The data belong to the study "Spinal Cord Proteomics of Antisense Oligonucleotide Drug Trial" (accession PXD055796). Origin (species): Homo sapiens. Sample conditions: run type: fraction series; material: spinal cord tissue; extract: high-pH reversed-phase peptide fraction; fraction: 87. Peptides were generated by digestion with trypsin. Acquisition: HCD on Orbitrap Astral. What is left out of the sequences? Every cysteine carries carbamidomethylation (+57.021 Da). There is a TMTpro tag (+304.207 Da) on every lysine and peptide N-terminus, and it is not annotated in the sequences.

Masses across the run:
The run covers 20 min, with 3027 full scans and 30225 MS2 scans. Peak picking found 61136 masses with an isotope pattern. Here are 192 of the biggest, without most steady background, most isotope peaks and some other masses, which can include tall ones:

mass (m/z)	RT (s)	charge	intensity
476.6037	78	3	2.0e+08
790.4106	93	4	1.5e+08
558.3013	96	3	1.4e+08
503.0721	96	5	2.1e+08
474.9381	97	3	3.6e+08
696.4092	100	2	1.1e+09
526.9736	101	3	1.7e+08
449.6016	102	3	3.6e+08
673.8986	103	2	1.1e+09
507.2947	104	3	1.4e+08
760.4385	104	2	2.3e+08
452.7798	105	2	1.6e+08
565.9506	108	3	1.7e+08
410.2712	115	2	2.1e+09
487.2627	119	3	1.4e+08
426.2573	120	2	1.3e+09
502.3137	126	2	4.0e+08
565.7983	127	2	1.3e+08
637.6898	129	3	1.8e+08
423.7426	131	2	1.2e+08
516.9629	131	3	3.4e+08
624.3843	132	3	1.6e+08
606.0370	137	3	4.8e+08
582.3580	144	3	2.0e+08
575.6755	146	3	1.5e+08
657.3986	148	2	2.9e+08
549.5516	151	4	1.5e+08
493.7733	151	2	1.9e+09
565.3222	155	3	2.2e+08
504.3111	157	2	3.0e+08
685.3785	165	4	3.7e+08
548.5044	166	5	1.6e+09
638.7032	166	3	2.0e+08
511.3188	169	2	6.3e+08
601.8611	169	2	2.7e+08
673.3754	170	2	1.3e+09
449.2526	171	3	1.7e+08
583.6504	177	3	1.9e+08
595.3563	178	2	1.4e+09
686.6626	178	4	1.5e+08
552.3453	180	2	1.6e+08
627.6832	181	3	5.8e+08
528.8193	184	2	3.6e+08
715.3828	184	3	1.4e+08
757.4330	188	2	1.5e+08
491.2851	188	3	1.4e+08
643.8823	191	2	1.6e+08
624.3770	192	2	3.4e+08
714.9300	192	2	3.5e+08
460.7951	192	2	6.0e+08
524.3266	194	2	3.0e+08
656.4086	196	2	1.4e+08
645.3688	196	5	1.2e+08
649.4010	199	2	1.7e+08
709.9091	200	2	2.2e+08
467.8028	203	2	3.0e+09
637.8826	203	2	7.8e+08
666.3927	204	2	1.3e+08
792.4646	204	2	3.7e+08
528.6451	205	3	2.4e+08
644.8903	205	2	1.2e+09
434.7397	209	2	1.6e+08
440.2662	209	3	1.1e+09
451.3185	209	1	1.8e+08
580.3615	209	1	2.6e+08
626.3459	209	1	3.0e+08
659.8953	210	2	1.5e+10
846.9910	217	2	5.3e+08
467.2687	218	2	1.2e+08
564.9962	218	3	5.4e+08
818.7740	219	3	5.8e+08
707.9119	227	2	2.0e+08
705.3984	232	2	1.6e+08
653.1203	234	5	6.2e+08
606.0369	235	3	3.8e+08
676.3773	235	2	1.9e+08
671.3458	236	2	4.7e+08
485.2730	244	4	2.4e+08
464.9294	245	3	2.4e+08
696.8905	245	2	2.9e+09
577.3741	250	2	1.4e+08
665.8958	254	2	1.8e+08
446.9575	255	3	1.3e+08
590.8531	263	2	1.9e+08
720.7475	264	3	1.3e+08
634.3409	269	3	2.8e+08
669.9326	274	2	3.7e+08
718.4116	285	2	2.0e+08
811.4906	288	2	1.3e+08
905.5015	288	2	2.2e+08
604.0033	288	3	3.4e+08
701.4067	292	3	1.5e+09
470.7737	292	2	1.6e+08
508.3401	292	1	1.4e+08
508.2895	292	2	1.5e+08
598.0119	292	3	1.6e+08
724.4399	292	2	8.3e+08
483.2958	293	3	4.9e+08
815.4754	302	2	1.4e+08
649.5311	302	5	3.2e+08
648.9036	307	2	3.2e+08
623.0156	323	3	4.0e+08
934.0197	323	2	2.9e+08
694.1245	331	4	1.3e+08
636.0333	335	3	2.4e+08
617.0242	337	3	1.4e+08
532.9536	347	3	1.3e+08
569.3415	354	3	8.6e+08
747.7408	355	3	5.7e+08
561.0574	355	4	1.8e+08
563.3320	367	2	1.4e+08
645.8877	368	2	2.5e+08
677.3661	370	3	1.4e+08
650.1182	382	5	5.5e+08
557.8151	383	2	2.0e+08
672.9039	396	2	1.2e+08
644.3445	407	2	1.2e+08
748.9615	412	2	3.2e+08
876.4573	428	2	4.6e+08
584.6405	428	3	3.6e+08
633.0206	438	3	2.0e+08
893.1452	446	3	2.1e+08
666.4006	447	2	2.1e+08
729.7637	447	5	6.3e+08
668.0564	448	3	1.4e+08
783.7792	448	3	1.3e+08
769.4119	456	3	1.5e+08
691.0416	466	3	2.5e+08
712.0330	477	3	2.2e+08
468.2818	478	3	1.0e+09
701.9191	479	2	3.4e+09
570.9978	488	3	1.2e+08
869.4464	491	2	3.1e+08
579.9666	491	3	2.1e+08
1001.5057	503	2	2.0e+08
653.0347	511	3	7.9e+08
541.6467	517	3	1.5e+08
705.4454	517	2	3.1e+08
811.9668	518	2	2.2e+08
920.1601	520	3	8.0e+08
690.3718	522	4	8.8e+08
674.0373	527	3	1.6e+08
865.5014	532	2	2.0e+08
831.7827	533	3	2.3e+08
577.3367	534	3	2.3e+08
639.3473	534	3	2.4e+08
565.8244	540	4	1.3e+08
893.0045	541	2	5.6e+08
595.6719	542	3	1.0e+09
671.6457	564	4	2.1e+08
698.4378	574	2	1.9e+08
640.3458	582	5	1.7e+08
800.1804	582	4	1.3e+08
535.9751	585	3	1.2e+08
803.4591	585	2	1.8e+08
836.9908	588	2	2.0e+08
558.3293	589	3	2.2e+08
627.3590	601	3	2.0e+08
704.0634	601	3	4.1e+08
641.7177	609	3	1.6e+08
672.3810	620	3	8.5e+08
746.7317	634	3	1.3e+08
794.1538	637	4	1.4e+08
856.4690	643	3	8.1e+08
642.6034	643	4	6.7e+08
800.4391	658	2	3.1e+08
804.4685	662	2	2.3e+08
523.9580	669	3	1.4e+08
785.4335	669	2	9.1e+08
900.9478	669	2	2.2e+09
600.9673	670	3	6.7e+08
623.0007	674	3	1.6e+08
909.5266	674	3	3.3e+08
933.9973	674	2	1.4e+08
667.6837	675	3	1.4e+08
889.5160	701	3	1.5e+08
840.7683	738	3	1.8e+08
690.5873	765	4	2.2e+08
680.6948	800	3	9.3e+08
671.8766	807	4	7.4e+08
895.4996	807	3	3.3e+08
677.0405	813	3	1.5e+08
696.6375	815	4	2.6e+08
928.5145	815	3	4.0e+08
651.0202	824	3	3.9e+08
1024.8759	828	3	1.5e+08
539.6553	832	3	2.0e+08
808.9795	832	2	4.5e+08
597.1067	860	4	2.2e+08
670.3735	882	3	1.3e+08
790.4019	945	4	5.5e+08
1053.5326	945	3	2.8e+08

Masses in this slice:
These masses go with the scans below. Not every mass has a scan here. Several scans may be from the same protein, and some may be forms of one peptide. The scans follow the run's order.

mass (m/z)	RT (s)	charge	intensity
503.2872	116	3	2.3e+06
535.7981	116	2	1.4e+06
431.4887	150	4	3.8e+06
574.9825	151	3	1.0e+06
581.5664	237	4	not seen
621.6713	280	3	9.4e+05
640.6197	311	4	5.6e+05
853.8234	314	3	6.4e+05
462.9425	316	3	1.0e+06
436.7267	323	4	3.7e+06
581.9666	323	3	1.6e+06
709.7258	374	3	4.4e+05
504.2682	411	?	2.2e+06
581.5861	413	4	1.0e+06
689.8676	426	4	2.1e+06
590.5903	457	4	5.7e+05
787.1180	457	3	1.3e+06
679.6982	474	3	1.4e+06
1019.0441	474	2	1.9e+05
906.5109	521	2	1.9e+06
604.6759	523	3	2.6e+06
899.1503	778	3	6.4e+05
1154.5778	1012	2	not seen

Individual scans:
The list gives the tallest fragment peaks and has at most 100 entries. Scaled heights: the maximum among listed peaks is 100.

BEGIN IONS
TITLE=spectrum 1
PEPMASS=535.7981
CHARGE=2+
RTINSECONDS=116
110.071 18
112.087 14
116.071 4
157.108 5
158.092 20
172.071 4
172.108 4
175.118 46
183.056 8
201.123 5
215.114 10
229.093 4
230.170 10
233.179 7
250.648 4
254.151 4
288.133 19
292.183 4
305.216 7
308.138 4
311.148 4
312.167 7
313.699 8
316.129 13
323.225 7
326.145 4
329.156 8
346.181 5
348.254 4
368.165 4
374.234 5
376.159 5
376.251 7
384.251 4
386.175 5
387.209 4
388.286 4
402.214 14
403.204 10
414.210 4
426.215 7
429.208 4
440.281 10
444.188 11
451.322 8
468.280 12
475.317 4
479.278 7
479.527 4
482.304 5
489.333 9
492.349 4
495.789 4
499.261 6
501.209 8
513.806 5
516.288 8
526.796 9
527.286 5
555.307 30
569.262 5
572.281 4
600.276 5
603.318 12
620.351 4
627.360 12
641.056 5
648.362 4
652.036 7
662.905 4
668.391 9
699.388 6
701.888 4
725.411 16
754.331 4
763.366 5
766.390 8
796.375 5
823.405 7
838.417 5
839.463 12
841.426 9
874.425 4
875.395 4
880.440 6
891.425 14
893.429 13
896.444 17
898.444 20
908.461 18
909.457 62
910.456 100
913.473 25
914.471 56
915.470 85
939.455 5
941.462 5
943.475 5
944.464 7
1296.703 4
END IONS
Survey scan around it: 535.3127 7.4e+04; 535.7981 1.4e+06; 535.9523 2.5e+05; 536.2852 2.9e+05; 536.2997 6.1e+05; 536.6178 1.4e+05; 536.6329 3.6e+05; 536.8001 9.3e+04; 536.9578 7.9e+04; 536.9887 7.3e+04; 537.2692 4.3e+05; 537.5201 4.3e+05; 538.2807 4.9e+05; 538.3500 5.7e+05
Peak annotations: 175.12 is y1, 346.18 is y3, 403.20 is y4, 516.29 is y5, 603.32 is y6, 468.28 is b1, 555.31 is b2, 668.39 is b3, 725.41 is b4, 839.46 is b5, 157.11 is y1-H2O, 158.09 is y1-NH3, 215.11 is y2-NH3, 329.16 is y3-NH3, 386.18 is y4-NH3, 499.26 is y5-NH3, 440.28 is a1, 526.80 is precursor-H2O++, 527.29 is precursor-NH3++, 229.09 is GNG internal, 112.09 is R-NH3 immonium, 305.22 is cleaved tag
Candidate sequences: {"YSLGNGR": "99%"}
Source protein: 2',3'-cyclic-nucleotide 3'-phosphodiesterase (CNP, P09543)

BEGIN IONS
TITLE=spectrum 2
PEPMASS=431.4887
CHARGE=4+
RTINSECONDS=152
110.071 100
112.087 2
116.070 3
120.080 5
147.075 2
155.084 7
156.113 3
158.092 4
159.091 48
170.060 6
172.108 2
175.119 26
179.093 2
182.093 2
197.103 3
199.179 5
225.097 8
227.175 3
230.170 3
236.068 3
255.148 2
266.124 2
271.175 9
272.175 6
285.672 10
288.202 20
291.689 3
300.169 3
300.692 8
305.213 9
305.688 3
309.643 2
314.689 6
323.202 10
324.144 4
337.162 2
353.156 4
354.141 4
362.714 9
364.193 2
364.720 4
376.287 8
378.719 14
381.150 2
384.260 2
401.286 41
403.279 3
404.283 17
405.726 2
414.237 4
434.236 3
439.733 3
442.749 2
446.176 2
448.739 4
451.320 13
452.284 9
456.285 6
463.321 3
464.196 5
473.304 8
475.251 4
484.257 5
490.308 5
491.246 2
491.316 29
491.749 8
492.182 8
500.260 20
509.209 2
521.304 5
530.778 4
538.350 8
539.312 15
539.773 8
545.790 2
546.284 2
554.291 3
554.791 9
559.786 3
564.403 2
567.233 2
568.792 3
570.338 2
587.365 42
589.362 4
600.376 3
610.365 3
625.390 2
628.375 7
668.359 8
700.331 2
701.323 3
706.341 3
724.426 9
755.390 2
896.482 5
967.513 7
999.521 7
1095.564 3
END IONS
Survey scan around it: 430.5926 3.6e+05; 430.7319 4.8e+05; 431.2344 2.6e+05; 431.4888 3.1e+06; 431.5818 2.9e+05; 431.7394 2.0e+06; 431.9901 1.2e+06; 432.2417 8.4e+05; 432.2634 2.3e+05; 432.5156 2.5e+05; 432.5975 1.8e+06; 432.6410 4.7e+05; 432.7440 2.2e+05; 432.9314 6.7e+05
Peak annotations: 175.12 is y1, 288.20 is y2, 401.29 is y3, 587.37 is y4, 724.43 is y5, 362.71 is y5++, 896.48 is y7, 448.74 is y7++, 967.51 is y8, 484.26 is y8++, 1095.56 is y9, 404.28 is b1, 491.32 is b2, 628.38 is b3, 314.69 is b3++, 378.72 is b4++, 414.24 is b5++, 442.75 is b6++, 999.52 is b7, 500.26 is b7++, 568.79 is b8++, 158.09 is y1-NH3, 271.18 is y2-NH3, 384.26 is y3-NH3, 570.34 is y4-NH3, 285.67 is y4-NH3++, 439.73 is y7-H2O++, 475.25 is y8-H2O++, 539.77 is y9-NH3++, 473.30 is b2-H2O, 610.37 is b3-H2O, 305.69 is b3-H2O++, 405.73 is b5-NH3++, 434.24 is b6-NH3++, 491.75 is b7-NH3++, 559.79 is b8-H2O++, 376.29 is a1, 463.32 is a2, 600.38 is a3, 197.10 is SH-CO internal, 199.18 is LI-CO internal, 225.10 is SH internal, 227.18 is LI internal, 266.12 is HQ internal, 272.18 is WL-CO internal, 300.17 is WL internal, 324.14 is HW internal, 337.16 is HQA internal, 353.16 is SHQ internal, 381.15 is AGDH internal, 110.07 is H immonium, 112.09 is R-NH3 immonium, 159.09 is W immonium, 305.21 is cleaved tag
Candidate sequences: {"VSHQAGDHWLIR": "99%"}
Source protein: Major vault protein (MVP, Q14764)

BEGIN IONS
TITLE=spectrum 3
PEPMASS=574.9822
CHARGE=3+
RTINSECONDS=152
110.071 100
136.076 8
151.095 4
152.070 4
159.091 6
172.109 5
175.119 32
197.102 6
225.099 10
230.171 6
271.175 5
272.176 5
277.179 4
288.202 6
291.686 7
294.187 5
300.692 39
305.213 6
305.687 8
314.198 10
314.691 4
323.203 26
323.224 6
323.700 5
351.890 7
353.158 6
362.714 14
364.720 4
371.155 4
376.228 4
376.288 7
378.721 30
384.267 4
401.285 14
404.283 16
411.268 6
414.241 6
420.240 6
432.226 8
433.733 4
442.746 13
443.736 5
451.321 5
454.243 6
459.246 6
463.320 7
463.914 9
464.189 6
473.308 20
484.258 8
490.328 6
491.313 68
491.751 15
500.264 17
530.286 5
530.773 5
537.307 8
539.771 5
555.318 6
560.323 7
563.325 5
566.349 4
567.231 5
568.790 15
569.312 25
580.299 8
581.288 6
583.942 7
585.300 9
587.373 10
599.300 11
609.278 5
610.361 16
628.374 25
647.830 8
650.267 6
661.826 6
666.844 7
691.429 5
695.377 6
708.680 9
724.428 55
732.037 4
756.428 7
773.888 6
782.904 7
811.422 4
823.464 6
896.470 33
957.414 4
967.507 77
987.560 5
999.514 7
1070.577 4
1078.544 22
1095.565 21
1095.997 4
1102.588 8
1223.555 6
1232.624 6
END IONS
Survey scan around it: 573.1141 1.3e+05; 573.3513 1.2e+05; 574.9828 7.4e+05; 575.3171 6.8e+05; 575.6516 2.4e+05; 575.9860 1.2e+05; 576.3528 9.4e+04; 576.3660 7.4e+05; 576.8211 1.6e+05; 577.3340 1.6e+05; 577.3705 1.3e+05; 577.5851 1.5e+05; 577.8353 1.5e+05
Same neutral mass as scan 2, at another charge and at about the same time. Recurring here: scan 2's y3, y4, y5, y5++, y7, y8, y8++ and y9.
Peak annotations: 175.12 is y1, 288.20 is y2, 401.29 is y3, 587.37 is y4, 294.19 is y4++, 724.43 is y5, 362.71 is y5++, 896.47 is y7, 967.51 is y8, 484.26 is y8++, 1095.57 is y9, 1232.62 is y10, 404.28 is b1, 491.31 is b2, 628.37 is b3, 314.69 is b3++, 756.43 is b4, 378.72 is b4++, 414.24 is b5++, 442.75 is b6++, 999.51 is b7, 500.26 is b7++, 568.79 is b8++, 661.83 is b9++, 271.18 is y2-NH3, 1078.54 is y9-NH3, 539.77 is y9-NH3++, 473.31 is b2-H2O, 610.36 is b3-H2O, 305.69 is b3-H2O++, 491.75 is b7-NH3++, 376.29 is a1, 463.32 is a2, 569.31 is precursor-NH3+++, 197.10 is SH-CO internal, 225.10 is SH internal, 353.16 is SHQ internal, 110.07 is H immonium, 159.09 is W immonium, 305.21 is cleaved tag
Candidate sequences: {"VSHQAGDHWLIR": "99%"}
Source protein: Major vault protein (MVP, Q14764)

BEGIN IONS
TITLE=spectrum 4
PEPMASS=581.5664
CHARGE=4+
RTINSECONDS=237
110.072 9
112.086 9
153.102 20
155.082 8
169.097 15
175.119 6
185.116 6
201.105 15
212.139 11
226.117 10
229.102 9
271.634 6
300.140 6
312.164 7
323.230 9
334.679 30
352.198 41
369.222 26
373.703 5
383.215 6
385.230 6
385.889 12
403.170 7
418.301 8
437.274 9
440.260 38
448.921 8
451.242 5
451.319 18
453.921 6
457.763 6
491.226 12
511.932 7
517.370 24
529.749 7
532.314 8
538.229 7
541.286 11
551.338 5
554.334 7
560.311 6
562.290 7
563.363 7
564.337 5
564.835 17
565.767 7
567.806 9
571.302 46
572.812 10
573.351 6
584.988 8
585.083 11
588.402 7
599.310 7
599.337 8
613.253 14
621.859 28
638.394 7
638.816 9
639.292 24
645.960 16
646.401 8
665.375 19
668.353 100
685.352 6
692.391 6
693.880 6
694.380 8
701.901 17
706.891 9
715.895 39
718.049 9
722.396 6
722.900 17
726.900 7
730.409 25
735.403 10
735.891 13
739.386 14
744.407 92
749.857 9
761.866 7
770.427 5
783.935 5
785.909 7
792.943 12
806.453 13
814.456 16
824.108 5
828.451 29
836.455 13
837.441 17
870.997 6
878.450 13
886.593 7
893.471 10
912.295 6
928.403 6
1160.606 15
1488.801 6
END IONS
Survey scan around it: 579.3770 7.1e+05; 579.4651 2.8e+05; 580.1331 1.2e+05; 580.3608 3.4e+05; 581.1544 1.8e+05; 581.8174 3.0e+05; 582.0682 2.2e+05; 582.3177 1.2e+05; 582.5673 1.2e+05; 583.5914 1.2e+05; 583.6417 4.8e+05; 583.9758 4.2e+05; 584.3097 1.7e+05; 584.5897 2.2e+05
Peak annotations: 175.12 is y1, 369.22 is y3, 185.12 is y3++, 440.26 is y4, 571.30 is y5, 668.35 is y6, 334.68 is y6++, 739.39 is y7, 836.46 is y8, 893.47 is y9, 418.30 is b1, 517.37 is b2, 588.40 is b3, 437.27 is b5++, 564.84 is b8++, 621.86 is b9++, 665.38 is b10++, 715.90 is b11++, 744.41 is b12++, 792.94 is b13++, 828.45 is b14++, 352.20 is y3-NH3, 706.89 is b11-H2O++, 735.40 is b12-H2O++, 735.89 is b12-NH3++, 783.94 is b13-H2O++, 155.08 is PG internal, 169.10 is PA internal, 201.11 is PM-CO internal, 226.12 is GPA internal, 229.10 is PM internal, 112.09 is R-NH3 immonium
Candidate sequences: {"IVAERPGTNSTGPAPMAPPR": "99%"}
Source protein: Transcription intermediary factor 1-beta (TRIM28, Q13263)

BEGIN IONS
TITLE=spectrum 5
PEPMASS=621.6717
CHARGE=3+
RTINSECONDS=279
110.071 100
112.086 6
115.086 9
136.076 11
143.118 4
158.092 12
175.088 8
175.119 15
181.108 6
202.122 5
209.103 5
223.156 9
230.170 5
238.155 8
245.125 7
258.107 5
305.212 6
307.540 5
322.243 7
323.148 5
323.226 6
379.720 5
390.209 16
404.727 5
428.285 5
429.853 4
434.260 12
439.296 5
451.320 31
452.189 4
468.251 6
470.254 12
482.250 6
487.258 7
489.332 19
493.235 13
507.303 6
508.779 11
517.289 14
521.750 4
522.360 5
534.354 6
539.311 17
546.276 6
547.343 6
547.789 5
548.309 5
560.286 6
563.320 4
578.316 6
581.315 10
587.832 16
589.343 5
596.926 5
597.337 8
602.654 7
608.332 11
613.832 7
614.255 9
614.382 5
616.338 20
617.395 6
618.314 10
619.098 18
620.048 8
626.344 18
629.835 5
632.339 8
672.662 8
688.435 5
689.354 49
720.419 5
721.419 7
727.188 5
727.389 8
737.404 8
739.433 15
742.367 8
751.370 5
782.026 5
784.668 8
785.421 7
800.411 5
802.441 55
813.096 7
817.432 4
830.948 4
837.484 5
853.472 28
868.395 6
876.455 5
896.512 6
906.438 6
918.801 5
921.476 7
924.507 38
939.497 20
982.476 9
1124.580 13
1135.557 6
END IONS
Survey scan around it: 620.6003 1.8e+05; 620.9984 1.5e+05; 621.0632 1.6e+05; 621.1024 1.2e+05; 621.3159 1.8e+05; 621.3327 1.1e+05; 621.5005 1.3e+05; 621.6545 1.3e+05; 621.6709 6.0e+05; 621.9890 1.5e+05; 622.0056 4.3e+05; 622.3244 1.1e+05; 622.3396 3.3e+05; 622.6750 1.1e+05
Peak annotations: 175.12 is y1, 390.21 is y3, 632.34 is y5, 689.35 is y6, 802.44 is y7, 939.50 is y8, 470.25 is y8++, 1124.58 is y10, 539.31 is b2, 626.34 is b3, 739.43 is b4, 853.47 is b5, 924.51 is b6, 587.83 is b8++, 616.34 is b9++, 737.40 is b11++, 158.09 is y1-NH3, 245.13 is y2-NH3, 785.42 is y7-NH3, 921.48 is y8-H2O, 608.33 is b3-H2O, 721.42 is b4-H2O, 896.51 is a6, 181.11 is AH-CO internal, 209.10 is AH internal, 258.11 is EQ internal, 323.15 is NAH internal, 110.07 is H immonium, 112.09 is R-NH3 immonium, 136.08 is Y immonium, 305.21 is cleaved tag
Candidate sequences: {"YASINAHLGIEQSR": "99%"}
Source protein: Casein kinase I isoform alpha-like (CSNK1A1L, Q8N752) (or a close relative)

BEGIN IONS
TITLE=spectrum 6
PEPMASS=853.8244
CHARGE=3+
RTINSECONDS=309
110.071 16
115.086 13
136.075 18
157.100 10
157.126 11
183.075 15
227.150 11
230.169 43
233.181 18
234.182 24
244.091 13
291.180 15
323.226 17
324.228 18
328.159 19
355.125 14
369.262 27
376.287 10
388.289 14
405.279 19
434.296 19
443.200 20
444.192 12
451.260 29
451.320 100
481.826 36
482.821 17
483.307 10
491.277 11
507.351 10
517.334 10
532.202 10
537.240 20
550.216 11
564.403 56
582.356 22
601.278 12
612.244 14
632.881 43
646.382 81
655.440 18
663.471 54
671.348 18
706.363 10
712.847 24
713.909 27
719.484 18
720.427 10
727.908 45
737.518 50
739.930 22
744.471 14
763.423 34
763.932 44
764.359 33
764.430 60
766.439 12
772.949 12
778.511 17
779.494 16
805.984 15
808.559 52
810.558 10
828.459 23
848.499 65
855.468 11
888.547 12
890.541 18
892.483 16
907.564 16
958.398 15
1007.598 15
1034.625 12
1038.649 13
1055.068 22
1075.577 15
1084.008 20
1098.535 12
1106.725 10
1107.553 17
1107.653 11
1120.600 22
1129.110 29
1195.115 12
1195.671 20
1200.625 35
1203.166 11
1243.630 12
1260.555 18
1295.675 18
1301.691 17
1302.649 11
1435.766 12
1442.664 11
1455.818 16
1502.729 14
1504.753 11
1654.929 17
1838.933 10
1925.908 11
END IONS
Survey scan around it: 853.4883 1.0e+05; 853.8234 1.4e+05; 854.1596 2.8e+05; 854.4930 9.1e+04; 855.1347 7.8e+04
Peak annotations: 451.32 is y1, 564.40 is y2, 663.47 is y3, 778.51 is y4, 1034.63 is y6, 737.52 is b1, 369.26 is b1++, 808.56 is b2, 481.83 is b4++, 517.33 is b5++, 646.38 is b7++, 727.91 is b8++, 763.42 is b9++, 1055.07 is b14++, 434.30 is y1-NH3, 888.55 is y5-H2O, 328.16 is AQQ internal, 136.08 is Y immonium, 763.93 is b9++ 13C, 764.43 is b9++ 13C2
Candidate sequences: {"KAPGAEEYAQQDVLK": "99%"}
Source protein: 2',3'-cyclic-nucleotide 3'-phosphodiesterase (CNP, P09543)

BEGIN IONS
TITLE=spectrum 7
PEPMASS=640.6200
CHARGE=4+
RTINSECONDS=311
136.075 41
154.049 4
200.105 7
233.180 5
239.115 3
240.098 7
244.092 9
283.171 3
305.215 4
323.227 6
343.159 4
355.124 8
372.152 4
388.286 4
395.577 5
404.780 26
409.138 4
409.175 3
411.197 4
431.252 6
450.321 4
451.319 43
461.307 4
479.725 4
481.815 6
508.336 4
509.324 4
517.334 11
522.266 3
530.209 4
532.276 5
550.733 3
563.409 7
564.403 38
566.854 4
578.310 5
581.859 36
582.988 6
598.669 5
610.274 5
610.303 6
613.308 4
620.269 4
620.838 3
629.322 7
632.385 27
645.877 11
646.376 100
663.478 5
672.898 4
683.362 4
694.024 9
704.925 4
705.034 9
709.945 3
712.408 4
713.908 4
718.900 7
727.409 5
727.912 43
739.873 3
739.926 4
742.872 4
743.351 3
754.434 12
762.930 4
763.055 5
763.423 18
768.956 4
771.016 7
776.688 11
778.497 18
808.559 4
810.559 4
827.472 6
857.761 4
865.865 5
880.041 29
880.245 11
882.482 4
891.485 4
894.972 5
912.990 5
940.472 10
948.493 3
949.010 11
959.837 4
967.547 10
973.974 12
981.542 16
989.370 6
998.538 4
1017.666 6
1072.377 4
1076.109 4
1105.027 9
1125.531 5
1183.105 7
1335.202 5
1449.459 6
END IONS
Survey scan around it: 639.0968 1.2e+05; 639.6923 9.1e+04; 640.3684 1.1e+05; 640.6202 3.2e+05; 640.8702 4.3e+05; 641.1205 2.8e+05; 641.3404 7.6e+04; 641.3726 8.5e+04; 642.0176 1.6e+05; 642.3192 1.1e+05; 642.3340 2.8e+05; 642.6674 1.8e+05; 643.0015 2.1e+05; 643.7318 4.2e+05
The same neutral mass as scan 6, in a different charge state and at about the same time. The peaks in common include scan 6's b5++, b7++, b8++, b9++, y1, y2, y3 and y4.
Peak annotations: 451.32 is y1, 564.40 is y2, 663.48 is y3, 778.50 is y4, 808.56 is b2, 404.78 is b2++, 481.82 is b4++, 517.33 is b5++, 581.86 is b6++, 646.38 is b7++, 727.91 is b8++, 763.42 is b9++, 827.47 is b10++, 891.49 is b11++, 949.01 is b12++, 998.54 is b13++, 508.34 is b5-H2O++, 718.90 is b8-H2O++, 754.43 is b9-H2O++, 882.48 is b11-H2O++, 940.47 is b12-NH3++, 200.11 is AQ internal, 244.09 is QD internal, 343.16 is QDV internal, 372.15 is QQD internal, 136.08 is Y immonium, 305.22 is cleaved tag
Candidate sequences: {"KAPGAEEYAQQDVLK": "99%"}
Source protein: 2',3'-cyclic-nucleotide 3'-phosphodiesterase (CNP, P09543)

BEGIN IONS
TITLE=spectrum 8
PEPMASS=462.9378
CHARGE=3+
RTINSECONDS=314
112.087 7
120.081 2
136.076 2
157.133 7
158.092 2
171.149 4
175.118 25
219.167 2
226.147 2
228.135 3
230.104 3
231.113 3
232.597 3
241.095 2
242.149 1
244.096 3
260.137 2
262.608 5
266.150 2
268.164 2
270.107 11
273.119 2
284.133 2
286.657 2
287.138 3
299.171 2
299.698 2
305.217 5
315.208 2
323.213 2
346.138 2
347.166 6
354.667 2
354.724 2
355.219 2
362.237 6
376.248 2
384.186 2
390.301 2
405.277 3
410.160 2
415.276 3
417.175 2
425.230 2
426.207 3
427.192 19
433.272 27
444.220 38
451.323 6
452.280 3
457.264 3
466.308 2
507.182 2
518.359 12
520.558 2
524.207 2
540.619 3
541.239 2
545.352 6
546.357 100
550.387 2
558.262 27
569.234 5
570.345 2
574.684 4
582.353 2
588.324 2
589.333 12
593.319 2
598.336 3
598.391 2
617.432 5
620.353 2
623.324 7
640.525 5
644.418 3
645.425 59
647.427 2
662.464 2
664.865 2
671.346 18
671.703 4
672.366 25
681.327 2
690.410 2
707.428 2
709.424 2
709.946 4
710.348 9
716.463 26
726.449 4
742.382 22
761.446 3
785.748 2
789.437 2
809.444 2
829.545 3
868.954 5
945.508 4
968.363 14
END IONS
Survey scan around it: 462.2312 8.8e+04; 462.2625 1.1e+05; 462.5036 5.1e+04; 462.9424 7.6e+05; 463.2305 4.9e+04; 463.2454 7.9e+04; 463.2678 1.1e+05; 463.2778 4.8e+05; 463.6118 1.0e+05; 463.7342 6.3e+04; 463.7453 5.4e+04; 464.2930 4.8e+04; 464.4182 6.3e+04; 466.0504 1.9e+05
Peak annotations: 175.12 is y1, 347.17 is y3, 444.22 is y4, 558.26 is y5, 671.35 is y6, 742.38 is y7, 362.24 is b1, 433.27 is b2, 546.36 is b3, 645.43 is b4, 716.46 is b5, 829.55 is b6, 158.09 is y1-NH3, 273.12 is y2-NH3, 426.21 is y4-H2O, 427.19 is y4-NH3, 541.24 is y5-NH3, 405.28 is a2, 518.36 is a3, 617.43 is a4, 457.26 is precursor-NH3+++, 228.14 is IN internal, 270.11 is PGD internal, 299.17 is AIN internal, 112.09 is R-NH3 immonium
Candidate sequences: {"GALVAINPGDR": "99%"}
Source protein: Thiopurine S-methyltransferase (TPMT, P51580)

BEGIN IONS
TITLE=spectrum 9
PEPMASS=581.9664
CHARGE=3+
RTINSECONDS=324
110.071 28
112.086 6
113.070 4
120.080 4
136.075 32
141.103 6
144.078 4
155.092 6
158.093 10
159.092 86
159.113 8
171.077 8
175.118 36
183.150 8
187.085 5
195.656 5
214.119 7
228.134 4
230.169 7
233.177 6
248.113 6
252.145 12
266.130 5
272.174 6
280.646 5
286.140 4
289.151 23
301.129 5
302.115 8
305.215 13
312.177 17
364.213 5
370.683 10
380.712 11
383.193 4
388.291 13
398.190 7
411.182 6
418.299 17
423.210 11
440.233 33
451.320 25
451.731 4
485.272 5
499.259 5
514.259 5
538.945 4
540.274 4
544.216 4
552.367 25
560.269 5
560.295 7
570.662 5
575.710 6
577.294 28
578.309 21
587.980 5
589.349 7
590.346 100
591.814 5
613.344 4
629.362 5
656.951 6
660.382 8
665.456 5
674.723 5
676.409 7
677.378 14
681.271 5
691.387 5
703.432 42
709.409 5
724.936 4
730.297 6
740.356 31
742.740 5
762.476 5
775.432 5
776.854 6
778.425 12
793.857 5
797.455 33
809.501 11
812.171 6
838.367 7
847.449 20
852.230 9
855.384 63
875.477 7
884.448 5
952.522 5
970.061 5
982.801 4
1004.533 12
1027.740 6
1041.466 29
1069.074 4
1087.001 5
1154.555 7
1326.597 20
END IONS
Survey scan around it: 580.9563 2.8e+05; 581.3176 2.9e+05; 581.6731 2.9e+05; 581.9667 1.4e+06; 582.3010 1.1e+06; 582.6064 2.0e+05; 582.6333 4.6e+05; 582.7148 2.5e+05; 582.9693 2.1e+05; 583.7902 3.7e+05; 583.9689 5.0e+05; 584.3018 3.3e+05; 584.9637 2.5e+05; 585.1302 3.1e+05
Peak annotations: 175.12 is y1, 312.18 is y2, 440.23 is y3, 577.29 is y4, 289.15 is y4++, 740.36 is y5, 370.68 is y5++, 855.38 is y6, 1041.47 is y7, 1154.56 is y8, 1326.60 is y10, 418.30 is b1, 590.35 is b3, 703.43 is b4, 1004.53 is b6, 158.09 is y1-NH3, 423.21 is y3-NH3, 560.27 is y4-NH3, 838.37 is y6-NH3, 286.14 is GDL internal, 301.13 is YH internal, 302.12 is WD internal, 544.22 is DYHQ internal, 110.07 is H immonium, 112.09 is R-NH3 immonium, 136.08 is Y immonium, 159.09 is W immonium, 305.22 is cleaved tag
Candidate sequences: {"LGDLWDYHQHR": "99%"}
Source protein: Iron-sulfur cluster assembly factor IBA57, mitochondrial (IBA57, Q5T440)

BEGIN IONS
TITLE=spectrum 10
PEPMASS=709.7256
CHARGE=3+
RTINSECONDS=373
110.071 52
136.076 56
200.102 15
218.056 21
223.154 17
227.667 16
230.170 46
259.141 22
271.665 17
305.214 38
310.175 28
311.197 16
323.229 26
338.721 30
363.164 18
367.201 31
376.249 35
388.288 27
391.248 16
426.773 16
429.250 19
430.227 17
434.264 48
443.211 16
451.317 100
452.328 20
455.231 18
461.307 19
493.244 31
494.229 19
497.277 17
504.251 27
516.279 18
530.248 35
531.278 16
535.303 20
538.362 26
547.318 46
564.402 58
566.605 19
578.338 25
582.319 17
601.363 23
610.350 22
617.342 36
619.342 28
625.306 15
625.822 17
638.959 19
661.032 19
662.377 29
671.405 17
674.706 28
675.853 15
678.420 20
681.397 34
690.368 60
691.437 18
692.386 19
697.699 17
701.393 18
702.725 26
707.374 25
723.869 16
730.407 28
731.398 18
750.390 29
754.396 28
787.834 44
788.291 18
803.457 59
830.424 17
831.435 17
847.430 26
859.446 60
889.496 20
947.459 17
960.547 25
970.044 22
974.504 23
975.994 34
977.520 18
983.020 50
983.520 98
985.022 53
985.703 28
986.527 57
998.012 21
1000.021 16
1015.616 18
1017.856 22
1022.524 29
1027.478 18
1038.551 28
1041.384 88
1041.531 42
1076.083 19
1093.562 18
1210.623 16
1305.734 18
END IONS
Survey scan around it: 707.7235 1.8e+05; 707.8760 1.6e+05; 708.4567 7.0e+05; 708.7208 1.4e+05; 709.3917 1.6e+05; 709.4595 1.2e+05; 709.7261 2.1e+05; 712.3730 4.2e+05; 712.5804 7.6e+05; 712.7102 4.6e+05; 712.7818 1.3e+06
Peak annotations: 451.32 is y1, 564.40 is y2, 376.25 is b1, 601.36 is b4, 730.41 is b5, 859.45 is b6, 1022.52 is b7, 1093.56 is b8, 690.37 is y9-H2O++, 136.08 is Y immonium, 305.21 is cleaved tag
Candidate sequences: {"APGAEEYAQQDVLK": "98%"}
Source protein: 2',3'-cyclic-nucleotide 3'-phosphodiesterase (CNP, P09543)

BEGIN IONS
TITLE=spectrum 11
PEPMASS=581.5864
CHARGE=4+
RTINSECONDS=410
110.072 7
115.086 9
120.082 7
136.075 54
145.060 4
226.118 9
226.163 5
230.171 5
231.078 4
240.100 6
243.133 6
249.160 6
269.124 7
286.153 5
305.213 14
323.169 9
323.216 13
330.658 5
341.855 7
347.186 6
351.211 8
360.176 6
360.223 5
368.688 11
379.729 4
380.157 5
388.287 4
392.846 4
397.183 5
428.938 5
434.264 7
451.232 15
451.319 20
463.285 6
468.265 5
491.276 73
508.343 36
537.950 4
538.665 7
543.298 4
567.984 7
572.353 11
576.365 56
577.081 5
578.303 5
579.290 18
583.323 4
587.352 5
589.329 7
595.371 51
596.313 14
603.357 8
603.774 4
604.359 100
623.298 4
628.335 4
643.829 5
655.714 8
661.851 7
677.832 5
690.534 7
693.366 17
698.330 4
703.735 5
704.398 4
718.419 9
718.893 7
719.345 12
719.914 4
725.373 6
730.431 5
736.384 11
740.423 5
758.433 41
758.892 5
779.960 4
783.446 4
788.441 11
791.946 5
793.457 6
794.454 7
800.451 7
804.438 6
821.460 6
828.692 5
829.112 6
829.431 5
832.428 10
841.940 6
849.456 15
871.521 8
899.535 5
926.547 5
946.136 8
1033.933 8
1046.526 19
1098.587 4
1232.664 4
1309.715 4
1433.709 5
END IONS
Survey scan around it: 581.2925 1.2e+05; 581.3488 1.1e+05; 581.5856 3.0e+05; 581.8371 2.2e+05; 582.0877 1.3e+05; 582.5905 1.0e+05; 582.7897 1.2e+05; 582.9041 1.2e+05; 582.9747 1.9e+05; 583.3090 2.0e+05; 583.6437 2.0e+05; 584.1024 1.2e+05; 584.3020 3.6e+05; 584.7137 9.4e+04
Peak annotations: 451.32 is y1, 226.16 is y1++, 508.34 is y2, 595.37 is y3, 758.43 is y4, 871.52 is y5, 491.28 is b2, 604.36 is b3, 783.45 is b11++, 740.42 is y4-H2O, 661.85 is b9-NH3++, 463.29 is a2, 576.37 is a3, 577.08 is precursor-H2O++++, 145.06 is SG internal, 226.12 is PQ internal, 323.17 is PPQ internal, 451.23 is PPQQ internal, 136.08 is Y immonium, 305.21 is cleaved tag
Candidate sequences: {"EGIPPQQQ[Deamidated]RLIYSGK": "30%", "EGIPPQQ[Deamidated]QRLIYSGK": "30%", "EGIPPQ[Deamidated]QQRLIYSGK": "30%"}
Source protein: Ubiquitin-like protein NEDD8 (NEDD8, Q15843)

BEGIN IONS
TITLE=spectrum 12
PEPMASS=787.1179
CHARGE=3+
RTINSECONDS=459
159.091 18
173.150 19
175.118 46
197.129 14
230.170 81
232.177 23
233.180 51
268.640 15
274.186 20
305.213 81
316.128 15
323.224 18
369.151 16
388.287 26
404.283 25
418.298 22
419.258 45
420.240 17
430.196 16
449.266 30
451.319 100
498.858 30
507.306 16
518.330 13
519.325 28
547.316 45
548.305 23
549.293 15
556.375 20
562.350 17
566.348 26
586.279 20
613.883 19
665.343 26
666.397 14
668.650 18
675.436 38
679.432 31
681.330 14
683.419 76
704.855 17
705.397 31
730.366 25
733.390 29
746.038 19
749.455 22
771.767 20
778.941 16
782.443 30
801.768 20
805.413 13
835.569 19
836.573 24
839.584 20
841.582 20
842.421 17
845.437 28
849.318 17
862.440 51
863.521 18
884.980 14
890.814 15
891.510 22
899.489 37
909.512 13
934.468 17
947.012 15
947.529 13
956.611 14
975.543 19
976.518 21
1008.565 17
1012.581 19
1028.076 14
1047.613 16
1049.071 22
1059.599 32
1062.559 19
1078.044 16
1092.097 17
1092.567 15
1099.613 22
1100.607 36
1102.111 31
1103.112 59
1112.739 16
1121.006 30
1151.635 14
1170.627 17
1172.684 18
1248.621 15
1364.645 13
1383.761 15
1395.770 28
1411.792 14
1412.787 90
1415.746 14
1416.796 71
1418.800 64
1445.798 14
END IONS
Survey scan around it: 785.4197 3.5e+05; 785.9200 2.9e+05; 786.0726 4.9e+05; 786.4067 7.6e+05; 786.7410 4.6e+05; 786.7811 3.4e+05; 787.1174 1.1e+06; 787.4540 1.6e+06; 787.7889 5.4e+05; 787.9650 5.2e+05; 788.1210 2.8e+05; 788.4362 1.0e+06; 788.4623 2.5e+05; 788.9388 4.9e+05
Peak annotations: 451.32 is y1, 498.86 is y3++, 556.38 is y4++, 613.88 is y5++, 749.46 is y8++, 419.26 is b1, 547.32 is b2, 733.39 is b3, 862.44 is b4, 1062.56 is b6, 1248.62 is b8, 519.33 is a2, 705.40 is a3, 159.09 is W immonium, 305.21 is cleaved tag
Candidate sequences: {"NQWQ[Deamidated]LSADDLKK": "98%"}
Source protein: 2',3'-cyclic-nucleotide 3'-phosphodiesterase (CNP, P09543)

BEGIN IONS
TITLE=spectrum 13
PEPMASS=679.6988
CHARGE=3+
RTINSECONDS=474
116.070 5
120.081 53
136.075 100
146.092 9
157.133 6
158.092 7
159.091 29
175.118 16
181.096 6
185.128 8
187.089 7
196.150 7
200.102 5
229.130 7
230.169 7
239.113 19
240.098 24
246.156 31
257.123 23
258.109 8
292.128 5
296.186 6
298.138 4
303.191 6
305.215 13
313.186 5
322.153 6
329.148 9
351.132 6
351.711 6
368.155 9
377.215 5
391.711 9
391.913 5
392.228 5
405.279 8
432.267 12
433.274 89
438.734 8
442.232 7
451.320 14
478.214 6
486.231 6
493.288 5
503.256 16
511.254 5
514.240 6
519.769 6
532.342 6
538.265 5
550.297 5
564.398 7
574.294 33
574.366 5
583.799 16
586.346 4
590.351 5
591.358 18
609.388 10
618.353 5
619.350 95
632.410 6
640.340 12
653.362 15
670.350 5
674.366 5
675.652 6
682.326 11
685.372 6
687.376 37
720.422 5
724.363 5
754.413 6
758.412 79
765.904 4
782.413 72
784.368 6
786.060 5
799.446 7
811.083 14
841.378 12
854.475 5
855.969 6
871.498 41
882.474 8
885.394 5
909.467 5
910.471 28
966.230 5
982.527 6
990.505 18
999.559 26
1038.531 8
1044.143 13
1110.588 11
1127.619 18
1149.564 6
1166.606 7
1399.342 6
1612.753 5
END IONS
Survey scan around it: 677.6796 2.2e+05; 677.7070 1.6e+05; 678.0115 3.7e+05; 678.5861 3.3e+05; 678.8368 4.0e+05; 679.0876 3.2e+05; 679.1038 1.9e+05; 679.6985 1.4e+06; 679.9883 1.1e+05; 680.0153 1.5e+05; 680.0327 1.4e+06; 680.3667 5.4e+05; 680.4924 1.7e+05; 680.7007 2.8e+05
Peak annotations: 175.12 is y1, 246.16 is y2, 503.26 is y4, 574.29 is y5, 687.38 is y6, 758.41 is y7, 871.50 is y8, 999.56 is y9, 1127.62 is y10, 433.27 is b1, 619.35 is b2, 782.41 is b3, 910.47 is b4, 1038.53 is b5, 158.09 is y1-NH3, 229.13 is y2-NH3, 486.23 is y4-NH3, 670.35 is y6-NH3, 854.48 is y8-NH3, 982.53 is y9-NH3, 1110.59 is y10-NH3, 1149.56 is b6-NH3, 405.28 is a1, 591.36 is a2, 754.41 is a3, 882.47 is a4, 157.13 is LA-CO internal, 185.13 is LA internal, 200.10 is AQ internal, 240.10 is QE-H2O internal, 257.12 is QQ internal, 258.11 is QE internal, 292.13 is YQ internal, 313.19 is QLA internal, 442.23 is LAQE internal, 136.08 is Y immonium, 159.09 is W immonium, 305.22 is cleaved tag
Candidate sequences: {"QWYQQQLALAQEAR": "99%"}
Source protein: Golgin subfamily A member 3 (GOLGA3, Q08378)

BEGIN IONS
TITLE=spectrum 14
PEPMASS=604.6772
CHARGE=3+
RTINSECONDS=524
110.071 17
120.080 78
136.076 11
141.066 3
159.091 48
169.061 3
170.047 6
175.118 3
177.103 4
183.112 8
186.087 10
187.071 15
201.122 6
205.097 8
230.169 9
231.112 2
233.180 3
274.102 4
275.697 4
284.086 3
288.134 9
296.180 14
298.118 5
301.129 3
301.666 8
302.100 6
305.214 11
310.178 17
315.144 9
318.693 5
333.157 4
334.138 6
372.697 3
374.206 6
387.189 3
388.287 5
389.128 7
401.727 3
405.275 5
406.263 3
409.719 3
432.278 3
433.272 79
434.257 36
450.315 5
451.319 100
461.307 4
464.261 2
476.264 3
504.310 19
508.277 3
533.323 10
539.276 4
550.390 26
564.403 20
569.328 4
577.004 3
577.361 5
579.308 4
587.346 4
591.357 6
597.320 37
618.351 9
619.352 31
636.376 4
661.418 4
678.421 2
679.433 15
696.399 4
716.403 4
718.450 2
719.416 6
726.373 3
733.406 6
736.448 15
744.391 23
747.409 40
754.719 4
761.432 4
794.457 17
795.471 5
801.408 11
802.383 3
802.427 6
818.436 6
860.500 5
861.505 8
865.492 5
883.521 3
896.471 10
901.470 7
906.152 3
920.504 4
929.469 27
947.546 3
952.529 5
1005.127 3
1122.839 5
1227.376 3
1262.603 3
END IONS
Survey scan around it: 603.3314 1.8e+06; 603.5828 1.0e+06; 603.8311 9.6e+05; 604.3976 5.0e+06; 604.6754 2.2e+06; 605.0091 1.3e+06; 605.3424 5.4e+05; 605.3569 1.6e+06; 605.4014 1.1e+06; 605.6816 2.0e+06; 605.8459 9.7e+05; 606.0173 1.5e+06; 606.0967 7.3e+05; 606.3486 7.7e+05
Peak annotations: 451.32 is y1, 564.40 is y2, 679.43 is y3, 794.46 is y4, 865.49 is y5, 952.53 is y6, 433.27 is b1, 619.35 is b2, 747.41 is b3, 860.50 is b4, 661.42 is y3-H2O, 405.28 is a1, 591.36 is a2, 719.42 is a3, 274.10 is SAD internal, 302.10 is ADD internal, 387.19 is LSAD internal, 389.13 is SADD internal, 159.09 is W immonium, 305.21 is cleaved tag
Candidate sequences: {"QWQLSADDLK": "99%"}
Source protein: 2',3'-cyclic-nucleotide 3'-phosphodiesterase (CNP, P09543)

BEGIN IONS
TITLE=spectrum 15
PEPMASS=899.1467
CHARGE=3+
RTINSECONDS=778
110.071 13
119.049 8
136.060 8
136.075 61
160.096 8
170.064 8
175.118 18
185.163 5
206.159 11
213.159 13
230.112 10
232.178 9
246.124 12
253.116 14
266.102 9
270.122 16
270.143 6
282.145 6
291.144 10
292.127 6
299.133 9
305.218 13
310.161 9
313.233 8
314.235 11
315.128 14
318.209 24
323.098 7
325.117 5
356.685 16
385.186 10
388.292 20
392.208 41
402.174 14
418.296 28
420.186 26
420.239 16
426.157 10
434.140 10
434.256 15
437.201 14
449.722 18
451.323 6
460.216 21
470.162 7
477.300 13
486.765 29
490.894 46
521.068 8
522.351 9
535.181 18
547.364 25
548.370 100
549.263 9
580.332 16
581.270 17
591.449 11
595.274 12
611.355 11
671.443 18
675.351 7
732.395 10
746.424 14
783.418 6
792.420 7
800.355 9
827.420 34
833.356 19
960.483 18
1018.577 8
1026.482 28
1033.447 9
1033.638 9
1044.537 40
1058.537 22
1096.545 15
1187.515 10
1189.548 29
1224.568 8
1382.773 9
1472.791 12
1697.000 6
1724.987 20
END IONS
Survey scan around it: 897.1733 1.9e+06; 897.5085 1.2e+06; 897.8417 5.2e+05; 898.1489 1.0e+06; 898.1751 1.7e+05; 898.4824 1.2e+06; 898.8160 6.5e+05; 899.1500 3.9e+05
Peak annotations: 451.32 is y1, 548.37 is y2, 1026.48 is b6, 1189.55 is b7, 136.08 is Y immonium
Candidate sequences: {"FEMADQYQYQVVLVEPK": "70%"}
Source protein: 2',3'-cyclic-nucleotide 3'-phosphodiesterase (CNP, P09543), if the peptide is right

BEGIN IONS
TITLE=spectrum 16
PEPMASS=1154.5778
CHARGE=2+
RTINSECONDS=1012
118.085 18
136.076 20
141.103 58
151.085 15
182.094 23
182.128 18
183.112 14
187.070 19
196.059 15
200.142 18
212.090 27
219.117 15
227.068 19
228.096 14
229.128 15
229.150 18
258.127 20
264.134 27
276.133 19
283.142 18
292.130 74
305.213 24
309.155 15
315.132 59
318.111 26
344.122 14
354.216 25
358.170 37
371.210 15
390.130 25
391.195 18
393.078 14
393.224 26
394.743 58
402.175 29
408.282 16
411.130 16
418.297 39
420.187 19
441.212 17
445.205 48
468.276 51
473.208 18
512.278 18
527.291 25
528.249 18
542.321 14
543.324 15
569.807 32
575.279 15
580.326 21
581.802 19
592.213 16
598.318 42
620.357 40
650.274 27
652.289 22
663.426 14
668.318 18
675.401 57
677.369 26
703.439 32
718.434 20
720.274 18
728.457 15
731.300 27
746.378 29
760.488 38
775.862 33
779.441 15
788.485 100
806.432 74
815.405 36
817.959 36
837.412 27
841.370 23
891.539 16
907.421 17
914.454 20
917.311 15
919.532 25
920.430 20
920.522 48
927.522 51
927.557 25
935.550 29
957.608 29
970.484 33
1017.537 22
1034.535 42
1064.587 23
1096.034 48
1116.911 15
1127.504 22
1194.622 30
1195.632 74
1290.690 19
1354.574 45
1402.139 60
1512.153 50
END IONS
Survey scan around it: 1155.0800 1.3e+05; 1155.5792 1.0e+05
Peak annotations: 118.09 is y1, 418.30 is b1, 675.40 is b3, 788.49 is b4, 935.55 is b5, 1064.59 is b6, 1195.63 is b7, 760.49 is a4, 136.08 is Y immonium, 305.21 is cleaved tag
Candidate sequences: {"LEQLFEMADQYQYQVV": "75%"}
Source protein: 2',3'-cyclic-nucleotide 3'-phosphodiesterase (CNP, P09543), if the peptide is right

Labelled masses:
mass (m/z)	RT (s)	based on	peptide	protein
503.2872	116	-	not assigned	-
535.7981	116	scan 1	YSLGNGR	CNP
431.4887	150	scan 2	VSHQAGDHWLIR	MVP
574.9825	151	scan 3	VSHQAGDHWLIR	MVP
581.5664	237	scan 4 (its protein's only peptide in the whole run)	IVAERPGTNSTGPAPMAPPR	TRIM28 (rests on one peptide)
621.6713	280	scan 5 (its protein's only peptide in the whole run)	YASINAHLGIEQSR	CSNK1A1L (or a close relative) (rests on one peptide)
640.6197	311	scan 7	KAPGAEEYAQQDVLK	CNP
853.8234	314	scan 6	KAPGAEEYAQQDVLK	CNP
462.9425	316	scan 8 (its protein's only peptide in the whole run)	GALVAINPGDR	TPMT (rests on one peptide)
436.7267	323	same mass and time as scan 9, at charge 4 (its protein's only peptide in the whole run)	LGDLWDYHQHR	IBA57 (rests on one peptide)
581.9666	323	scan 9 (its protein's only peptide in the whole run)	LGDLWDYHQHR	IBA57 (rests on one peptide)
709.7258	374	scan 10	APGAEEYAQQDVLK	CNP
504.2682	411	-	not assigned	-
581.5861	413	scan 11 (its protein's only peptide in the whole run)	EGIPPQQQ[Deamidated]RLIYSGK (uncertain)	NEDD8 (rests on one peptide)
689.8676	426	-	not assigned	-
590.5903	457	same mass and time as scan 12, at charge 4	NQWQ[Deamidated]LSADDLKK	CNP
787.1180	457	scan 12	NQWQ[Deamidated]LSADDLKK	CNP
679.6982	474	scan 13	QWYQQQLALAQEAR	GOLGA3
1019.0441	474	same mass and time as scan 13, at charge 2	QWYQQQLALAQEAR	GOLGA3
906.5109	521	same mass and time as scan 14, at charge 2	QWQLSADDLK	CNP
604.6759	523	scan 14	QWQLSADDLK	CNP
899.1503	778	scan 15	FEMADQYQYQVVLVEPK (uncertain)	CNP, if the peptide is right
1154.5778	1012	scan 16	LEQLFEMADQYQYQVV (uncertain)	CNP, if the peptide is right

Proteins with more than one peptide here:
- Scans 1, 6, 7, 10, 12 and 14: 5 peptides of 2',3'-cyclic-nucleotide 3'-phosphodiesterase (CNP, P09543). These scans cover residues 165-176, 261-275 and 373-379 of its 421 residues. Scans 15 and 16 may belong here too.